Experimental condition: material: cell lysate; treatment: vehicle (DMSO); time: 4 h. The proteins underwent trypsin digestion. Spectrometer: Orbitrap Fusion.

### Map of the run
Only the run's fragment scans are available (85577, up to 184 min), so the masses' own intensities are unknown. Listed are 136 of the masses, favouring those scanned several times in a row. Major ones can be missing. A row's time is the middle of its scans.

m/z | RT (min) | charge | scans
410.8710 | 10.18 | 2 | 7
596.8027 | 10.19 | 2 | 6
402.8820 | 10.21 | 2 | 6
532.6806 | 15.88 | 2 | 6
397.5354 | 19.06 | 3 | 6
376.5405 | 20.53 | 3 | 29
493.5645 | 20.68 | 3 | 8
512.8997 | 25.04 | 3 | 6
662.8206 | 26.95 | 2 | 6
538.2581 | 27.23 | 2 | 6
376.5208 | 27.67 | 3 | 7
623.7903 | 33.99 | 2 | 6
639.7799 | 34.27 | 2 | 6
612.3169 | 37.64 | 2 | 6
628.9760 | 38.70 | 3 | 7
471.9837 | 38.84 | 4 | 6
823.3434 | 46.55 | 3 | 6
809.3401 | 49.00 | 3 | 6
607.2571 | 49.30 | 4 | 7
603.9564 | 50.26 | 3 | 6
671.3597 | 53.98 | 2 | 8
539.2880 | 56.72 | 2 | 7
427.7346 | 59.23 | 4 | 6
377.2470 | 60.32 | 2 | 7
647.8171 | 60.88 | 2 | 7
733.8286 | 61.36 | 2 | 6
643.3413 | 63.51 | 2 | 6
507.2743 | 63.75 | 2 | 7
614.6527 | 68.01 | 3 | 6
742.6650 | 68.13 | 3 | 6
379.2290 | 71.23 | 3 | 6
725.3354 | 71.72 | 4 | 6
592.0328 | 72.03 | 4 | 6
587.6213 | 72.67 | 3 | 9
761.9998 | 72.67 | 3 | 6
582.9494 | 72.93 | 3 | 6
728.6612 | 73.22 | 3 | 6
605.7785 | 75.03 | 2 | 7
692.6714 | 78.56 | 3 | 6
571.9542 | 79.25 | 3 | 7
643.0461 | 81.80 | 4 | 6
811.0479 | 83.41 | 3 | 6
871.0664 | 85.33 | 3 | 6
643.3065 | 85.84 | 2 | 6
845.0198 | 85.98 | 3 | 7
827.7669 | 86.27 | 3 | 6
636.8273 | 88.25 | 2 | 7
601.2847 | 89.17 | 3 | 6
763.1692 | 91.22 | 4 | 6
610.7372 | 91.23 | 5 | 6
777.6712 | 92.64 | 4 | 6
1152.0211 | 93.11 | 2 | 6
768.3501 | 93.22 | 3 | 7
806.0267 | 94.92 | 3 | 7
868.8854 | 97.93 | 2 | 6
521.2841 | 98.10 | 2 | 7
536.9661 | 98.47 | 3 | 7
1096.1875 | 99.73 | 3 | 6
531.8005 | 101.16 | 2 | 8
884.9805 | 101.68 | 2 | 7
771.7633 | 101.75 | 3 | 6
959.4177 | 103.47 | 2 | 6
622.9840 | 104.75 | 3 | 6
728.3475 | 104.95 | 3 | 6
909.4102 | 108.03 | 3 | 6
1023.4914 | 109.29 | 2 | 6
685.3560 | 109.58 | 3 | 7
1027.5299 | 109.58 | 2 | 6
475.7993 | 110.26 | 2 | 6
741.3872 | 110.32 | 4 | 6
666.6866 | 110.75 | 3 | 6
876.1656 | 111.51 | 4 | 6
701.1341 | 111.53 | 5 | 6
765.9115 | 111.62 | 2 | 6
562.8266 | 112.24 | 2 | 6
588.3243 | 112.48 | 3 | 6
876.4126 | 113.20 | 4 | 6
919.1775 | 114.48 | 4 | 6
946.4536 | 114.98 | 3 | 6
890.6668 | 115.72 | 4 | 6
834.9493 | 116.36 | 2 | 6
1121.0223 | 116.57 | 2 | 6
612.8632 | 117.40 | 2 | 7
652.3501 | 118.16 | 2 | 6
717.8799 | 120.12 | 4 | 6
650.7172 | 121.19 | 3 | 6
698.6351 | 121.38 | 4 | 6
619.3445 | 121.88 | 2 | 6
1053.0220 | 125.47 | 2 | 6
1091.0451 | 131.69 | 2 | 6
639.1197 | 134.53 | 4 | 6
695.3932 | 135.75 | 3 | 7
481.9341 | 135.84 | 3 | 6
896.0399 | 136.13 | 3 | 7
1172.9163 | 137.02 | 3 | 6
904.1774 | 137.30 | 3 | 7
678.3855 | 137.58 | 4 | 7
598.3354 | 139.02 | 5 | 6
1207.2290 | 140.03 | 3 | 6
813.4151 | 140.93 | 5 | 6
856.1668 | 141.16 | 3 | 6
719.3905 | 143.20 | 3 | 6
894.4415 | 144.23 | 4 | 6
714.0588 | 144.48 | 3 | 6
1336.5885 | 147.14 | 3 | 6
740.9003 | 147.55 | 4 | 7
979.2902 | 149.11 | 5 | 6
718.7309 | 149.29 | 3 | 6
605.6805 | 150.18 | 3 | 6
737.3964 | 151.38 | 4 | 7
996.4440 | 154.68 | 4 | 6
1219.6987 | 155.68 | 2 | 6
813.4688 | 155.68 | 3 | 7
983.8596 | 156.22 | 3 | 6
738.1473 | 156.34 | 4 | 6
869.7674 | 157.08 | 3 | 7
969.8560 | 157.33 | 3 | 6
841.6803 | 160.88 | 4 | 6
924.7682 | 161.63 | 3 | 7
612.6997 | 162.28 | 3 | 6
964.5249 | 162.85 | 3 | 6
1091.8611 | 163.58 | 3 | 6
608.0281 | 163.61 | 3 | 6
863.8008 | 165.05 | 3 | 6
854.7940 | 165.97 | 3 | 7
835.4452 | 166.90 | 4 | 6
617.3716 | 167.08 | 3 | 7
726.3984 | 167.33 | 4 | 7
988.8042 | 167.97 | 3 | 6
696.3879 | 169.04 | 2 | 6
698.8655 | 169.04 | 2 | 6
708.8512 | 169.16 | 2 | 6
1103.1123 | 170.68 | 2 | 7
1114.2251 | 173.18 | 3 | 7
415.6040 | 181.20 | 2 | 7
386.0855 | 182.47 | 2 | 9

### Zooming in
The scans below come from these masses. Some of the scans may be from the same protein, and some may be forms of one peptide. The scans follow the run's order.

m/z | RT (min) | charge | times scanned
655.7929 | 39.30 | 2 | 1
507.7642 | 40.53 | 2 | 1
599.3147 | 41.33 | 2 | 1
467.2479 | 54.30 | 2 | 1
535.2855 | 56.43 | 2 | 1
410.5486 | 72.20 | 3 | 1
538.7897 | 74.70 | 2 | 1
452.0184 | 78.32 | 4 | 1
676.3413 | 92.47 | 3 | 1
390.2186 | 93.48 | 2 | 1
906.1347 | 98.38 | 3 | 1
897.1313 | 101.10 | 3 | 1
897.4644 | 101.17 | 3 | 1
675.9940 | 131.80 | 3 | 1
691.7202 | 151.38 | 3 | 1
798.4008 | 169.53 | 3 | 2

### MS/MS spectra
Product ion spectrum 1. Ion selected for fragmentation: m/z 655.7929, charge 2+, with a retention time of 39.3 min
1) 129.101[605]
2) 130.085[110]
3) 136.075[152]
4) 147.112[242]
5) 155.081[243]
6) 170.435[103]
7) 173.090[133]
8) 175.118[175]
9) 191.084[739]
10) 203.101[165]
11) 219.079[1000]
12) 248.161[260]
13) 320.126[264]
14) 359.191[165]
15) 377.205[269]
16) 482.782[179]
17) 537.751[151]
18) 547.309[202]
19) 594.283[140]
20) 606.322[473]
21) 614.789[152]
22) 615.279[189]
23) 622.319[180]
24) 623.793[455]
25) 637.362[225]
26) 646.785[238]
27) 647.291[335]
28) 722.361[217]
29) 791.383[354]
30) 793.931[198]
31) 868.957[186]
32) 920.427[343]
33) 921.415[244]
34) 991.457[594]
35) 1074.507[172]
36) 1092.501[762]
Peaks accounted for: y1-H2O at 129.101, y1-NH3 at 130.085, y1 at 147.112, b2-CH4SO at 155.081, internal AT at 173.090, a2 at 191.084, b2 at 219.079, y2 at 248.161, b3 at 320.126, y3-H2O at 359.191, y3 at 377.205, y10-H2O²⁺ at 537.751, y5 at 547.309, p-CH4SO²⁺ at 623.793, p-H2O²⁺ at 646.785, p-NH3²⁺ at 647.291, y7 at 791.383, y8 at 920.427, y9 at 991.457, y10-H2O at 1074.507, y10 at 1092.501
Best candidate: M(+15.99)ATAEDEAVETK
P(correct): 0.99
Protein: Stage 0 sporulation family protein (WMQ36_01480, A0ABV1CZR4, Enterocloster hominis)

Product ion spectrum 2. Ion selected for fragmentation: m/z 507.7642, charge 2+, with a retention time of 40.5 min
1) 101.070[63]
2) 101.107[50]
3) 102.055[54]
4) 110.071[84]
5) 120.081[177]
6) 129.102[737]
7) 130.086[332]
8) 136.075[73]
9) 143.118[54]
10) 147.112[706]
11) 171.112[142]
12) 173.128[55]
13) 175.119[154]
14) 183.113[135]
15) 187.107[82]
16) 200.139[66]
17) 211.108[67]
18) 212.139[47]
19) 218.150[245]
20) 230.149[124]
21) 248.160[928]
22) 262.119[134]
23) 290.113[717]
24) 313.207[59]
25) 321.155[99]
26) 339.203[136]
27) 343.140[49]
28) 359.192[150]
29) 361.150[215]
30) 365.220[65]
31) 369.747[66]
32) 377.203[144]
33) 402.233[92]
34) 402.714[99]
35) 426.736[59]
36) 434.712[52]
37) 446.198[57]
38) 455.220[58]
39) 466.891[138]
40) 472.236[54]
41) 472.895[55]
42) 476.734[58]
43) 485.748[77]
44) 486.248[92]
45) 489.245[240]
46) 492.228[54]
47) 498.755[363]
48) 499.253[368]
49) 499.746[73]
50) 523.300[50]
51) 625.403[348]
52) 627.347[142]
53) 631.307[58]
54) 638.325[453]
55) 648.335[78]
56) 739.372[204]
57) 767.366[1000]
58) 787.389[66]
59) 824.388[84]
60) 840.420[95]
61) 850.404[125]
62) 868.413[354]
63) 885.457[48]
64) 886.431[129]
Peaks accounted for: Imm-Q at 101.070, Imm-K at 101.107, Imm-E at 102.055, y1-H2O at 129.102, y1-NH3 at 130.086, y1 at 147.112, a2 at 183.113, b2 at 211.108, y2-H2O at 230.149, y2 at 248.160, y3-H2O at 359.192, y3 at 377.203, y7²⁺ at 402.714, b8²⁺ at 434.712, y4 at 492.228, p-H2O²⁺ at 498.755, p-NH3²⁺ at 499.253, b5 at 523.300, y5-NH3 at 631.307, b6 at 638.325, y5 at 648.335, a7 at 739.372, b7 at 767.366, y7-NH3 at 787.389, a8 at 840.420, b8-H2O at 850.404, b8 at 868.413
Best candidate: (-17.03)-QVGVRDETK
P(correct): 0.99
Protein: Stage 0 sporulation family protein (WMQ36_01480, A0ABV1CZR4, Enterocloster hominis)

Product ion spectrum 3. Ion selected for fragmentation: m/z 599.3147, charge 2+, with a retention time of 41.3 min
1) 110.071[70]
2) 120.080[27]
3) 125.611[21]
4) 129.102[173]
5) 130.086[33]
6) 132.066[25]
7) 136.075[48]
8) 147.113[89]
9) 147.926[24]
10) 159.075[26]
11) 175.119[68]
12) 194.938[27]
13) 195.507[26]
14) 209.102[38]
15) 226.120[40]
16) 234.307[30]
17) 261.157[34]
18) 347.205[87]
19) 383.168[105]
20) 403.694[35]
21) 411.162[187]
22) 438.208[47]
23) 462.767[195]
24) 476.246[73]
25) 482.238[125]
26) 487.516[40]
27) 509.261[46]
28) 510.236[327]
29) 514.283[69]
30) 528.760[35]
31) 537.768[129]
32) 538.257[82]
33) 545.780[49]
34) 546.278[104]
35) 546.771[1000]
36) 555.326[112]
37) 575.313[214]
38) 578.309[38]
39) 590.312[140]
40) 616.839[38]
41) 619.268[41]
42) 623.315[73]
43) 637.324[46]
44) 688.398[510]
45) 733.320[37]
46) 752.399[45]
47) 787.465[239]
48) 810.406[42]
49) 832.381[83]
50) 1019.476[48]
Peaks accounted for: Imm-H at 110.071, b2 at 159.075, y1 at 175.119, y3 at 347.205, a4 at 383.168, b4 at 411.162, y8²⁺ at 462.767, y4 at 476.246, a5 at 482.238, b5 at 510.236, y5 at 575.313, p-H2O²⁺ at 590.312, b6 at 623.315, y6 at 688.398, y7 at 787.465
Best candidate: TGDHVIVETAR
P(correct): 0.99
Protein: Stage 0 sporulation family protein (WMQ36_01480, A0ABV1CZR4, Enterocloster hominis)

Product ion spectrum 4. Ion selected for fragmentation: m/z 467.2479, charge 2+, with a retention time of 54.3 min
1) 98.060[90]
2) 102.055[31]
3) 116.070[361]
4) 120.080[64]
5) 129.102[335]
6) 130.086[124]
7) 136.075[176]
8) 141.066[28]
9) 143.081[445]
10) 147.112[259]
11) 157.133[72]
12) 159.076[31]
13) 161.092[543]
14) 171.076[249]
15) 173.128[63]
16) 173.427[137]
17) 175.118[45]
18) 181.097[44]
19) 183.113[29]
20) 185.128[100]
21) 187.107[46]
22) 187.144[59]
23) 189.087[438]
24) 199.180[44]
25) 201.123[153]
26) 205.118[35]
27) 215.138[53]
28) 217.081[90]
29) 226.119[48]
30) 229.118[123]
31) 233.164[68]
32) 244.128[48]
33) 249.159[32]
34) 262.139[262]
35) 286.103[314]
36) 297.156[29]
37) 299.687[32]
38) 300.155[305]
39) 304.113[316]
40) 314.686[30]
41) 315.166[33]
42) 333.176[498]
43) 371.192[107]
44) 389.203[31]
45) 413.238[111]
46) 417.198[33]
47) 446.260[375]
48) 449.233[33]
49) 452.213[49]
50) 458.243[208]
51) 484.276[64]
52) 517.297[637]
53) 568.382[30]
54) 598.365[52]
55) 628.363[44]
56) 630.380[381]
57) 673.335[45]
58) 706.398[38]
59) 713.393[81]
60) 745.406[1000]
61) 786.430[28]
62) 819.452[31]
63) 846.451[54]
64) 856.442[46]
Peaks accounted for: y1-H2O at 129.102, y1-NH3 at 130.086, y1 at 147.112, internal LA-CO at 157.133, a2 at 161.092, b2-H2O at 171.076, internal LA at 185.128, b2 at 189.087, internal DL-CO at 201.123, internal TD at 217.081, internal DL at 229.118, y2-H2O at 244.128, y2 at 262.139, b3-H2O at 286.103, internal DLA at 300.155, b3 at 304.113, y3-H2O at 315.166, y3 at 333.176, internal AIAD at 371.192, a4 at 389.203, internal DLAI at 413.238, b4 at 417.198, y4 at 446.260, p-H2O²⁺ at 458.243, y5 at 517.297, y6 at 630.380, y7 at 745.406, y8 at 846.451
Best candidate: STDLAIADK
P(correct): 0.99
Protein: TIGR00255 family protein (CLOSTASPAR_02823, C0D0N6, [Clostridium] asparagiforme)

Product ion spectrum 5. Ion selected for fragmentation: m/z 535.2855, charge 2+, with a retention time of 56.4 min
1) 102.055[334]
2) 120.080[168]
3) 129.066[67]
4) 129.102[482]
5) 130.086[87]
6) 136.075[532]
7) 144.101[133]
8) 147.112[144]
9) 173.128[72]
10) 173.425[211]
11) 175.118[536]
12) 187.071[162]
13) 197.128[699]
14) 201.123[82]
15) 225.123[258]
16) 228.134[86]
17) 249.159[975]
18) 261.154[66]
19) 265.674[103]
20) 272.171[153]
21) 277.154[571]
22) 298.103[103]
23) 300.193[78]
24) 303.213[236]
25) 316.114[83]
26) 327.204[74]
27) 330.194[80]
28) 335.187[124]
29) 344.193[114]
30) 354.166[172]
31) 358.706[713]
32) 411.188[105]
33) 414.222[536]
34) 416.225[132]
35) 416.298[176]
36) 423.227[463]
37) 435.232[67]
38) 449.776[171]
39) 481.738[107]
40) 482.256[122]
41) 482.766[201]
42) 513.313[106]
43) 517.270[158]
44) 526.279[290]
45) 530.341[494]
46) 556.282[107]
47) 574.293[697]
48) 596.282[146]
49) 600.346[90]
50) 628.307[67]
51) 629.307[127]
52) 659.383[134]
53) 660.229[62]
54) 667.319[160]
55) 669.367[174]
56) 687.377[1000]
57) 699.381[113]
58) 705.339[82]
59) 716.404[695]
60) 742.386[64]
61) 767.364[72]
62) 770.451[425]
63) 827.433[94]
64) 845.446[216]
Peaks accounted for: Imm-E at 102.055, y1 at 175.118, internal EG at 187.071, a2 at 197.128, b2 at 225.123, internal NL at 228.134, y4²⁺ at 265.674, internal EGE-H2O at 298.103, y2 at 303.213, internal EGE at 316.114, y5²⁺ at 330.194, b3 at 354.166, y6²⁺ at 358.706, b4 at 411.188, y7-H2O²⁺ at 414.222, y3 at 416.298, y7²⁺ at 423.227, y4-NH3 at 513.313, p-H2O²⁺ at 526.279, y4 at 530.341, y5 at 659.383, y6-NH3 at 699.381, y6 at 716.404, b7 at 767.364, y7-H2O at 827.433, y7 at 845.446
Best candidate: (-17.03)-QIEGENLKR
P(correct): 0.99
Protein: TIGR00255 family protein (CLOSTASPAR_02823, C0D0N6, [Clostridium] asparagiforme)

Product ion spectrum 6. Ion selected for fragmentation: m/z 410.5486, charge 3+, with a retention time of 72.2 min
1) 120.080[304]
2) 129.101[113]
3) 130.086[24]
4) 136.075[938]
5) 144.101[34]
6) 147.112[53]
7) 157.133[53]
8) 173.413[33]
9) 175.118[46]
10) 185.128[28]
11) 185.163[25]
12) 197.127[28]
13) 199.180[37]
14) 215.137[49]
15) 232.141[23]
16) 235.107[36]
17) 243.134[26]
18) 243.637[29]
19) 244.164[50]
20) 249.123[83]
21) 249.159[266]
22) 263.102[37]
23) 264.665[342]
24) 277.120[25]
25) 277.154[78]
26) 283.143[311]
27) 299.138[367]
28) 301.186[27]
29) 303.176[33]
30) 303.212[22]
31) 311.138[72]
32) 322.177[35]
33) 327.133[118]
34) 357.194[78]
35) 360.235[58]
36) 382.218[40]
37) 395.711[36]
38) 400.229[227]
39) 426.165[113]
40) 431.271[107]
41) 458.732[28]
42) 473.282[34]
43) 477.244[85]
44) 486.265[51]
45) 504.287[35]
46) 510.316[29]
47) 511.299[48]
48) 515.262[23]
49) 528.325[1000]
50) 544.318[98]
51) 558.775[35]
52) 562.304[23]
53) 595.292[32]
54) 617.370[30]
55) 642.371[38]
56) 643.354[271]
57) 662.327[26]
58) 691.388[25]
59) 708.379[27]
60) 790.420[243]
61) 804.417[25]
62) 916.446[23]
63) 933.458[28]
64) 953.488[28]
Peaks accounted for: Imm-F at 120.080, y1-H2O at 129.101, y1-NH3 at 130.086, Imm-Y at 136.075, y1 at 147.112, internal FD-CO at 235.107, a2 at 249.159, internal FD at 263.102, y5²⁺ at 264.665, b2 at 277.154, internal YF-CO at 283.143, internal YY-CO at 299.138, y2 at 303.212, internal YF at 311.138, y6²⁺ at 322.177, internal YY at 327.133, y3 at 360.235, internal PAGR at 382.218, y7²⁺ at 395.711, internal YFD at 426.165, y4 at 431.271, y8²⁺ at 477.244, y5-NH3 at 511.299, y5 at 528.325, y9²⁺ at 558.775, y6 at 643.354, y7 at 790.420, y8 at 953.488
Best candidate: IYYFDPAGRK
P(correct): 0.99
Protein: Stage 0 sporulation family protein (WMQ36_01480, A0ABV1CZR4, Enterocloster hominis)

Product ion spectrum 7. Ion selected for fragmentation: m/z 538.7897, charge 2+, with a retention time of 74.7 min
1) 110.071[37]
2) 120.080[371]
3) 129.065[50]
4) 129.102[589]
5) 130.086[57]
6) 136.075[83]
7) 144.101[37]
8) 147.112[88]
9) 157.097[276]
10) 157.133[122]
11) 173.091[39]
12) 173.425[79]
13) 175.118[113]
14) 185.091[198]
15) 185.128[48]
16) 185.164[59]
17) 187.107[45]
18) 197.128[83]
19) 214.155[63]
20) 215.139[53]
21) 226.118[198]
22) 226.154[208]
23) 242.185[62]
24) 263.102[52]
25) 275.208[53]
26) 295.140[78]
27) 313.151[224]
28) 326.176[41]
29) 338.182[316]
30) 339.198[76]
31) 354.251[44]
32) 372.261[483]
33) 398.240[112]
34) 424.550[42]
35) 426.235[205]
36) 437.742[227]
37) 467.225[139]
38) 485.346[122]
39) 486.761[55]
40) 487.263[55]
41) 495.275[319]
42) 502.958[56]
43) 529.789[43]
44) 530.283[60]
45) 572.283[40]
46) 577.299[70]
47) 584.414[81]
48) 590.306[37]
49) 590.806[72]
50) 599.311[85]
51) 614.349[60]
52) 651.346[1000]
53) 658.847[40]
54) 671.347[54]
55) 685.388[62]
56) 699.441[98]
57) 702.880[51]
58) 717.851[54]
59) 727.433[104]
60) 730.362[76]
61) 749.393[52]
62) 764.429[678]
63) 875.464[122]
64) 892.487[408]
Peaks accounted for: Imm-Y at 136.075, a2 at 157.097, internal LA-CO at 157.133, y1 at 175.118, b2 at 185.091, internal LA at 185.128, internal PQ at 226.118, b3-H2O at 295.140, b3 at 313.151, y5²⁺ at 326.176, y2 at 338.182, a4 at 398.240, b4 at 426.235, y7-H2O²⁺ at 437.742, y3 at 467.225, y8-NH3²⁺ at 486.761, y8-NH3²⁺ isotope at 487.263, y8²⁺ at 495.275, p-H2O²⁺ at 529.789, y5 at 651.346, y6 at 764.429, y7-NH3 at 875.464, y7 at 892.487
Best candidate: SPQILAEYR
P(correct): 0.99
Protein: TIGR00255 family protein (CLOSTASPAR_02823, C0D0N6, [Clostridium] asparagiforme)

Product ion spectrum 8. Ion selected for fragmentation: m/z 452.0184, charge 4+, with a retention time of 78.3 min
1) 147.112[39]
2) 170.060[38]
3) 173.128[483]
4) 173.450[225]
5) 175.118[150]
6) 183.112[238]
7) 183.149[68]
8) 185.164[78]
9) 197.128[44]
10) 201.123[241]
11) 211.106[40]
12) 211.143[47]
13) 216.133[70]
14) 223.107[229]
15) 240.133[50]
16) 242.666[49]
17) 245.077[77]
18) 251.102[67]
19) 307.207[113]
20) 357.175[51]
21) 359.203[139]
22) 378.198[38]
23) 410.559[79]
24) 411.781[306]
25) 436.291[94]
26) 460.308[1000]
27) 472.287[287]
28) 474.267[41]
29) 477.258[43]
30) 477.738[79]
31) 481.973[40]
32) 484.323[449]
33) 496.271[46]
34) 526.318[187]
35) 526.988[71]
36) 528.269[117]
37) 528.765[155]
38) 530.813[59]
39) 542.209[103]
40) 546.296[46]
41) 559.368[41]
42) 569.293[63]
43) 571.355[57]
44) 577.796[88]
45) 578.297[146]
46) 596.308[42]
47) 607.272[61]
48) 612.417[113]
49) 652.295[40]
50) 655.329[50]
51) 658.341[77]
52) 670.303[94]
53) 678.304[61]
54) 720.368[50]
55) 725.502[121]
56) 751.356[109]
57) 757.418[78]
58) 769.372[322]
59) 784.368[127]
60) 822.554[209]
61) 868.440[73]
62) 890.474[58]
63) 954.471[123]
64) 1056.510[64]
Peaks accounted for: y1 at 175.118, internal PL-CO at 183.149, internal VP at 197.128, a2 at 201.123, b2-H2O at 211.106, internal PL at 211.143, internal SK at 216.133, y4²⁺ at 242.666, internal DE at 245.077, y8³⁺ at 307.207, y7²⁺ at 411.781, internal PPLK at 436.291, y8²⁺ at 460.308, y4 at 484.323, y14³⁺ at 526.318, b5-H2O at 542.209, y5 at 612.417, b6-H2O at 670.303, y6 at 725.502, b7-H2O at 769.372, y7 at 822.554, b8-H2O at 868.440
Best candidate: EVDESKVVPPLKPVIR
P(correct): 0.99
Protein: Stage 0 sporulation family protein (WMQ36_01480, A0ABV1CZR4, Enterocloster hominis)

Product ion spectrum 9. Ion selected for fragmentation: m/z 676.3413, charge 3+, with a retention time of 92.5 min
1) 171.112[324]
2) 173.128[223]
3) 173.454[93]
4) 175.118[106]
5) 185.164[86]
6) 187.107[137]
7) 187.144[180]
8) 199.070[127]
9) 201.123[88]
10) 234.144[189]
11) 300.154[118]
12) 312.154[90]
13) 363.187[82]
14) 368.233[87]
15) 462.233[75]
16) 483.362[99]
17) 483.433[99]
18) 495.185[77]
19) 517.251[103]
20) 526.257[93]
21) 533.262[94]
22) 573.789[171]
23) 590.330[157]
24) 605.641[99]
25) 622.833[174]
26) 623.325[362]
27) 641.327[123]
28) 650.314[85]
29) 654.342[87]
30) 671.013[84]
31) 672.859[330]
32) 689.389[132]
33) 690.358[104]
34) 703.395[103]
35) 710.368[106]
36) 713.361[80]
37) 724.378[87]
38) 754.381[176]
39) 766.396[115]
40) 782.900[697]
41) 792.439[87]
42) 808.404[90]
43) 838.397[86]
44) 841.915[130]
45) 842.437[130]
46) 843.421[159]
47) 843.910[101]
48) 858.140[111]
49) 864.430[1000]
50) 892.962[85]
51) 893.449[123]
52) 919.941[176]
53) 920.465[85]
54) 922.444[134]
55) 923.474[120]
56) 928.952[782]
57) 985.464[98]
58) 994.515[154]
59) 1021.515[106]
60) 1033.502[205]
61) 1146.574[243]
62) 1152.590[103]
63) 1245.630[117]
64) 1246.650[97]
Peaks accounted for: b2 at 171.112, y2 at 234.144, b3 at 300.154, y3 at 363.187, y9²⁺ at 517.251, y10²⁺ at 573.789, y11²⁺ at 623.325, y12²⁺ at 672.859, y13²⁺ at 754.381, b14-H2O²⁺ at 766.396, y14²⁺ at 782.900, y15²⁺ at 864.430, y16-H2O²⁺ at 919.941, y16²⁺ at 928.952, b9 at 994.515, y10 at 1146.574, y11 at 1245.630
Best candidate: GIEYGYVVLGNREVDESK
P(correct): 0.95
Protein: Stage 0 sporulation family protein (WMQ36_01480, A0ABV1CZR4, Enterocloster hominis)

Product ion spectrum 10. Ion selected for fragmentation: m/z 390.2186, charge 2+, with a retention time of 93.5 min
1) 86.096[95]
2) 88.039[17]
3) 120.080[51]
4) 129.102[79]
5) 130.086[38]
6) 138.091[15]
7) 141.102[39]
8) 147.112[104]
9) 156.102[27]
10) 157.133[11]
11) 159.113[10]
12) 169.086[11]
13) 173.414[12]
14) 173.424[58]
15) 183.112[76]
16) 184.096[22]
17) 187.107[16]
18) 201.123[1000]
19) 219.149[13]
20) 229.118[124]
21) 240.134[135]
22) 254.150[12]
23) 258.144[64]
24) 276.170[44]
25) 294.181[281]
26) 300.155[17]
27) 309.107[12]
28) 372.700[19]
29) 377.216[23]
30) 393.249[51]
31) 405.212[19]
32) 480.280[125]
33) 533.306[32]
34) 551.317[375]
Peaks accounted for: Imm-L/I at 86.096, a1 at 88.039, Imm-F at 120.080, y1-H2O at 129.102, y1-NH3 at 130.086, y1 at 147.112, internal SV-CO at 159.113, internal SV at 187.107, a2 at 201.123, b2 at 229.118, internal ASV-H2O at 240.134, internal ASV at 258.144, y2-H2O at 276.170, y2 at 294.181, b3 at 300.155, y3 at 393.249, internal ASVF at 405.212, y4 at 480.280, y5-H2O at 533.306, y5 at 551.317
Best candidate: DLASVFK
P(correct): 0.99
Protein: Stage 0 sporulation family protein (WMQ36_01480, A0ABV1CZR4, Enterocloster hominis)

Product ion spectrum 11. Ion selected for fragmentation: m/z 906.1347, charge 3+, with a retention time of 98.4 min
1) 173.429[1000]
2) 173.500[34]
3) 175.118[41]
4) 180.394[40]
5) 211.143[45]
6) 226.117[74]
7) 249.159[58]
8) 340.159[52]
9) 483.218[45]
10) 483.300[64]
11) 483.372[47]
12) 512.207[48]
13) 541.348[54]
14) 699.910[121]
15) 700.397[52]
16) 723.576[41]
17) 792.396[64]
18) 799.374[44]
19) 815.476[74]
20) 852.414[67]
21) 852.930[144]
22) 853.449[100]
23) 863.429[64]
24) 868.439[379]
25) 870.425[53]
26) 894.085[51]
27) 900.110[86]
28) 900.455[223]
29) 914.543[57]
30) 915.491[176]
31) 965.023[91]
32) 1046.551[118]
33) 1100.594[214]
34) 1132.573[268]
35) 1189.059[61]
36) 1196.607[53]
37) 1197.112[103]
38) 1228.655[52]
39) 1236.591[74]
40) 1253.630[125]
Peaks accounted for: y1 at 175.118, b2 at 211.143, internal PNQ at 340.159, y4-H2O at 483.300, internal PNQGD at 512.207, y13²⁺ at 699.910, y7 at 815.476, y24³⁺ at 868.439, p-NH3³⁺ at 900.455, y8 at 914.543, y17²⁺ at 915.491, y18²⁺ at 965.023, y19²⁺ at 1046.551, y10 at 1100.594, y21²⁺ at 1132.573, y22²⁺ at 1196.607, y22²⁺ isotope at 1197.112, y23²⁺ at 1253.630
Best candidate: LPNQGDYVTTNDGLKGEVQSVNVLR
P(correct): 0.90
Protein: a variant or close relative of Stage 0 sporulation family protein (WMQ36_01480, A0ABV1CZR4, Enterocloster hominis)

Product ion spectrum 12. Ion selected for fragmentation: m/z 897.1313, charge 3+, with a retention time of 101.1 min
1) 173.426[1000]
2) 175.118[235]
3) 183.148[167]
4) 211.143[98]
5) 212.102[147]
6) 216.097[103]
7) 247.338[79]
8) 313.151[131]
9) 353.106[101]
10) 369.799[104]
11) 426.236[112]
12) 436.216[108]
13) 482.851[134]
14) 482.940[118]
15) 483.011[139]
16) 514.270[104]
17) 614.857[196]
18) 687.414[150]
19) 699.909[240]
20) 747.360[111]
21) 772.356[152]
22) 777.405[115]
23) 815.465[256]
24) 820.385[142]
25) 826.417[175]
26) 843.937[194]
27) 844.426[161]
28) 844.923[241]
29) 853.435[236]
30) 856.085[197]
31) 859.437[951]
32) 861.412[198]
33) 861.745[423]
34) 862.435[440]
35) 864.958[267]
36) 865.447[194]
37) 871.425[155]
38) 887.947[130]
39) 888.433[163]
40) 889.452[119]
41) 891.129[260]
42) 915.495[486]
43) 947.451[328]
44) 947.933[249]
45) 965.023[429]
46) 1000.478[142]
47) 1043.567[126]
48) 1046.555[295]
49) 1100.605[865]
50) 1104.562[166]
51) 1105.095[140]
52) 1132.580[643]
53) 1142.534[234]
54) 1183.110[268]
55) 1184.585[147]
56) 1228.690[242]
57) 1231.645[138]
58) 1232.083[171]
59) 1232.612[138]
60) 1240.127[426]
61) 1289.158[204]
Peaks accounted for: y1 at 175.118, a2 at 183.148, b2 at 211.143, internal PN at 212.102, internal NT at 216.097, internal PNT at 313.151, b4 at 426.236, y11²⁺ at 614.857, y6 at 687.414, y13²⁺ at 699.909, y7 at 815.465, y24³⁺ at 859.437, y16²⁺ at 864.958, b17²⁺ at 888.433, p-H2O³⁺ at 891.129, y17²⁺ at 915.495, y18²⁺ at 965.023, y9 at 1043.567, y19²⁺ at 1046.555, y10 at 1100.605, y21²⁺ at 1132.580, y22²⁺ at 1183.110, y11 at 1228.690, y23²⁺ at 1240.127
Best candidate: LPNTGDYVTTNDGLKGEVQSVNVLR
P(correct): 0.99
Protein: Stage 0 sporulation family protein (WMQ36_01480, A0ABV1CZR4, Enterocloster hominis)

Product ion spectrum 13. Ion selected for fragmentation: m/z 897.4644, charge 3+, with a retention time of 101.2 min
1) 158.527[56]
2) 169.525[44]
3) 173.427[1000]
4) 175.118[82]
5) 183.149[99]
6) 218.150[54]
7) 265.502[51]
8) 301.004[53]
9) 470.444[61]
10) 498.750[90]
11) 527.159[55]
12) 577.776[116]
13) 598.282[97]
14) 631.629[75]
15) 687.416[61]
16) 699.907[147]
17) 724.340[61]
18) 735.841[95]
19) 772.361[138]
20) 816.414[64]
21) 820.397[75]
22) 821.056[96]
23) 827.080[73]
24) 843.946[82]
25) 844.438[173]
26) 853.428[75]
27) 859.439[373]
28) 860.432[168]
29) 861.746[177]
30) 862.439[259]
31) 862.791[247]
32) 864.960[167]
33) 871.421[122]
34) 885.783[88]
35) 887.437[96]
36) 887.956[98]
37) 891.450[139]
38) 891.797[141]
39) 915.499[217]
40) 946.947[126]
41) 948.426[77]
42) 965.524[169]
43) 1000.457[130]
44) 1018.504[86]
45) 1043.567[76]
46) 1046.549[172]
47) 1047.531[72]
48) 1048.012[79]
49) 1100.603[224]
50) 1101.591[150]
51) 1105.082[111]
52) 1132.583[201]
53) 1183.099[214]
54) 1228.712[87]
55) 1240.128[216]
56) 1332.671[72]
Peaks accounted for: y1 at 175.118, a2 at 183.149, b6 at 598.282, y6 at 687.416, y13²⁺ at 699.907, y23³⁺ at 827.080, y24³⁺ at 859.439, b8 at 860.432, y16²⁺ at 864.960, p-NH3³⁺ at 891.450, y17²⁺ at 915.499, y9 at 1043.567, y19²⁺ at 1046.549, y10 at 1100.603, y21²⁺ at 1132.583, y22²⁺ at 1183.099, y11 at 1228.712, y23²⁺ at 1240.128
Best candidate: LPNTGDYVTTNDGLKGEVQSVNVLR as its M+1 isotope
P(correct): 0.99
Protein: Stage 0 sporulation family protein (WMQ36_01480, A0ABV1CZR4, Enterocloster hominis)

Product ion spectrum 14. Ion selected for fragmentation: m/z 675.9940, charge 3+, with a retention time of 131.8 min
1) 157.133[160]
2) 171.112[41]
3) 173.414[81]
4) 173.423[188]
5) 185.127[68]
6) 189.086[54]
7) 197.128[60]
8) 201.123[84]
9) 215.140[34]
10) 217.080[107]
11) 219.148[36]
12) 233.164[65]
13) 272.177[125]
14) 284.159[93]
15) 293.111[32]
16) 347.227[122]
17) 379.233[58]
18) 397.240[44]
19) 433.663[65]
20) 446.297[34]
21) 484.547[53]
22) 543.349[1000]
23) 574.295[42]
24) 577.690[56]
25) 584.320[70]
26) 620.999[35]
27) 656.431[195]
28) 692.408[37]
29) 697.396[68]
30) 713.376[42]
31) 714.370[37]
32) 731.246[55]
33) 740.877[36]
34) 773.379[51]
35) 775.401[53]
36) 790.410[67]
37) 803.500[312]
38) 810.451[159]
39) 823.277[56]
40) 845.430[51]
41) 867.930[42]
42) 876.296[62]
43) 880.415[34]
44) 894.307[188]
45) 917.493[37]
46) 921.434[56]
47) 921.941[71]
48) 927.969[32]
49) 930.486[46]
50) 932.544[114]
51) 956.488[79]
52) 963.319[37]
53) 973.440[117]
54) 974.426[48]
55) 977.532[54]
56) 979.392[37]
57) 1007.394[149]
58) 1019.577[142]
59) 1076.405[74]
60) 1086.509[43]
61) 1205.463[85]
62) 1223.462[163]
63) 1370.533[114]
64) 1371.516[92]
Peaks accounted for: a2 at 157.133, b2 at 185.127, internal SE-CO at 189.086, internal PV at 197.128, internal LS at 201.123, y4-NH3²⁺ at 215.140, internal SE at 217.080, y5²⁺ at 272.177, internal PVS at 284.159, y3 at 347.227, internal IPVS at 397.240, y4 at 446.297, y5 at 543.349, y6 at 656.431, b6 at 731.246, y7 at 803.500, b7-H2O at 876.296, b7 at 894.307, y8 at 932.544, a8 at 979.392, b8 at 1007.394, y9 at 1019.577, b9-H2O at 1076.405, b10-H2O at 1205.463, b10 at 1223.462, b11 at 1370.533
Best candidate: ALC[+58.0055]C[+58.0055]HSYLSEFIPVSIK
P(correct): 0.90
Protein: Stage 0 sporulation family protein (WMQ36_01480, A0ABV1CZR4, Enterocloster hominis)

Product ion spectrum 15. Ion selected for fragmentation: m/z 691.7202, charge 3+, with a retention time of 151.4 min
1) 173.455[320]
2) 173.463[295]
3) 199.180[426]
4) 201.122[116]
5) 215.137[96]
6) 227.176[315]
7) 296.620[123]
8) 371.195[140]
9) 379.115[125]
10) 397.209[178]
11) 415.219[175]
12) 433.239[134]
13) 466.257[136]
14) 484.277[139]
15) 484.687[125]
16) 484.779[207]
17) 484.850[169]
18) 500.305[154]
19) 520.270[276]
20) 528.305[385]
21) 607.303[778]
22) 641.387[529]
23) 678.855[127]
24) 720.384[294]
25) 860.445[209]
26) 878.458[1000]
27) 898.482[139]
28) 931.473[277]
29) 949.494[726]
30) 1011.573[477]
Peaks accounted for: a2 at 199.180, internal LS at 201.122, internal TL at 215.137, b2 at 227.176, internal IQE at 371.195, internal LETA at 415.219, y4 at 433.239, internal IIQE at 484.277, a5 at 500.305, y5 at 520.270, b5 at 528.305, y6 at 607.303, b6 at 641.387, y7 at 720.384, y9-H2O at 860.445, y9 at 878.458, y10-H2O at 931.473, y10 at 949.494, b9 at 1011.573
Best candidate: ILETAIIQEIAGTLSSGQTK
P(correct): 0.99
Protein: GntR family transcriptional regulator (WMQ36_13330, A0ABV1D884, Enterocloster hominis)

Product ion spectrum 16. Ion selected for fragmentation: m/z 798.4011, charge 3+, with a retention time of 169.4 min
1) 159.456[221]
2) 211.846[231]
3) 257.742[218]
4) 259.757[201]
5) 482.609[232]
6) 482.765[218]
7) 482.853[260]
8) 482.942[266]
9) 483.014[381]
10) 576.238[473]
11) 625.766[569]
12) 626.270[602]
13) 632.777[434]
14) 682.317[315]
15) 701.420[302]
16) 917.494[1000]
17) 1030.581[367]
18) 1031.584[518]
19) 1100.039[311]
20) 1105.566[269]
Peaks accounted for: b10²⁺ at 625.766, b10²⁺ isotope at 626.270, b11²⁺ at 682.317, y7 at 701.420, y9 at 917.494, y10 at 1030.581
Best candidate: VPDDEEHLWEILSEALVEAAK
P(correct): 0.60
Protein: TIGR00255 family protein (CLOSTASPAR_02823, C0D0N6, [Clostridium] asparagiforme), if the peptide is right

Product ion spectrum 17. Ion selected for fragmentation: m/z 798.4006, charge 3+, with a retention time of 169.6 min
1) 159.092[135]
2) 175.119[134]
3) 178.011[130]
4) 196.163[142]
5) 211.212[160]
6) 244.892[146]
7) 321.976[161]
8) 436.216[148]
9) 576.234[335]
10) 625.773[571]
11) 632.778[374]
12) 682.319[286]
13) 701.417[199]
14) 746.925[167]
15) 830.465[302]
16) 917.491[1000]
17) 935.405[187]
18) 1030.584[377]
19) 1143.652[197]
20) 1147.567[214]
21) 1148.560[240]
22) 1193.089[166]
Peaks accounted for: Imm-W at 159.092, b10²⁺ at 625.773, b11²⁺ at 682.319, y7 at 701.417, y8 at 830.465, y9 at 917.491, b8 at 935.405, y10 at 1030.584, y11 at 1143.652, y20²⁺ at 1147.567
Best candidate: VPDDEEHLWEILSEALVEAAK
P(correct): 0.90
Protein: TIGR00255 family protein (CLOSTASPAR_02823, C0D0N6, [Clostridium] asparagiforme)

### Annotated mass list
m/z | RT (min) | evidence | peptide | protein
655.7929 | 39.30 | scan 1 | M(+15.99)ATAEDEAVETK | Stage 0 sporulation family protein (A0ABV1CZR4)
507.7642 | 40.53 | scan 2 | (-17.03)-QVGVRDETK | Stage 0 sporulation family protein (A0ABV1CZR4)
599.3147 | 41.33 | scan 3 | TGDHVIVETAR | Stage 0 sporulation family protein (A0ABV1CZR4)
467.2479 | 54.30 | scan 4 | STDLAIADK | TIGR00255 family protein (C0D0N6)
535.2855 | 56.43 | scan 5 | (-17.03)-QIEGENLKR | TIGR00255 family protein (C0D0N6)
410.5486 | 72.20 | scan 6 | IYYFDPAGRK | Stage 0 sporulation family protein (A0ABV1CZR4)
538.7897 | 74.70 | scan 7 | SPQILAEYR | TIGR00255 family protein (C0D0N6)
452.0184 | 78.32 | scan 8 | EVDESKVVPPLKPVIR | Stage 0 sporulation family protein (A0ABV1CZR4)
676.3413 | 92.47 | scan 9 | GIEYGYVVLGNREVDESK | Stage 0 sporulation family protein (A0ABV1CZR4)
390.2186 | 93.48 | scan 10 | DLASVFK | Stage 0 sporulation family protein (A0ABV1CZR4)
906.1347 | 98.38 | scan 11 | LPNQGDYVTTNDGLKGEVQSVNVLR | a variant or close relative of Stage 0 sporulation family protein (A0ABV1CZR4)
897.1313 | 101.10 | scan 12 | LPNTGDYVTTNDGLKGEVQSVNVLR | Stage 0 sporulation family protein (A0ABV1CZR4)
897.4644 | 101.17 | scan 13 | LPNTGDYVTTNDGLKGEVQSVNVLR as its M+1 isotope | Stage 0 sporulation family protein (A0ABV1CZR4)
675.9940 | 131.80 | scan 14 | ALC[+58.0055]C[+58.0055]HSYLSEFIPVSIK | Stage 0 sporulation family protein (A0ABV1CZR4)
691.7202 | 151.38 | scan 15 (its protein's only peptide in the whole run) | ILETAIIQEIAGTLSSGQTK | GntR family transcriptional regulator (A0ABV1D884) (rests on one peptide)
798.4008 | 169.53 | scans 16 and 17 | VPDDEEHLWEILSEALVEAAK | TIGR00255 family protein (C0D0N6)

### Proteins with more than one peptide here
- Scans 1, 2, 3, 6, 8, 9, 10, 11, 12, 13 and 14: 10 peptides of Stage 0 sporulation family protein (WMQ36_01480, A0ABV1CZR4, Enterocloster hominis) or of its close relatives.
- Scans 4, 5, 7 and 17: 4 peptides of TIGR00255 family protein (CLOSTASPAR_02823, C0D0N6, [Clostridium] asparagiforme). These scans cover residues 122-142, 149-157, 177-185 and 265-273 of its 292 residues. Scan 16 may belong here too.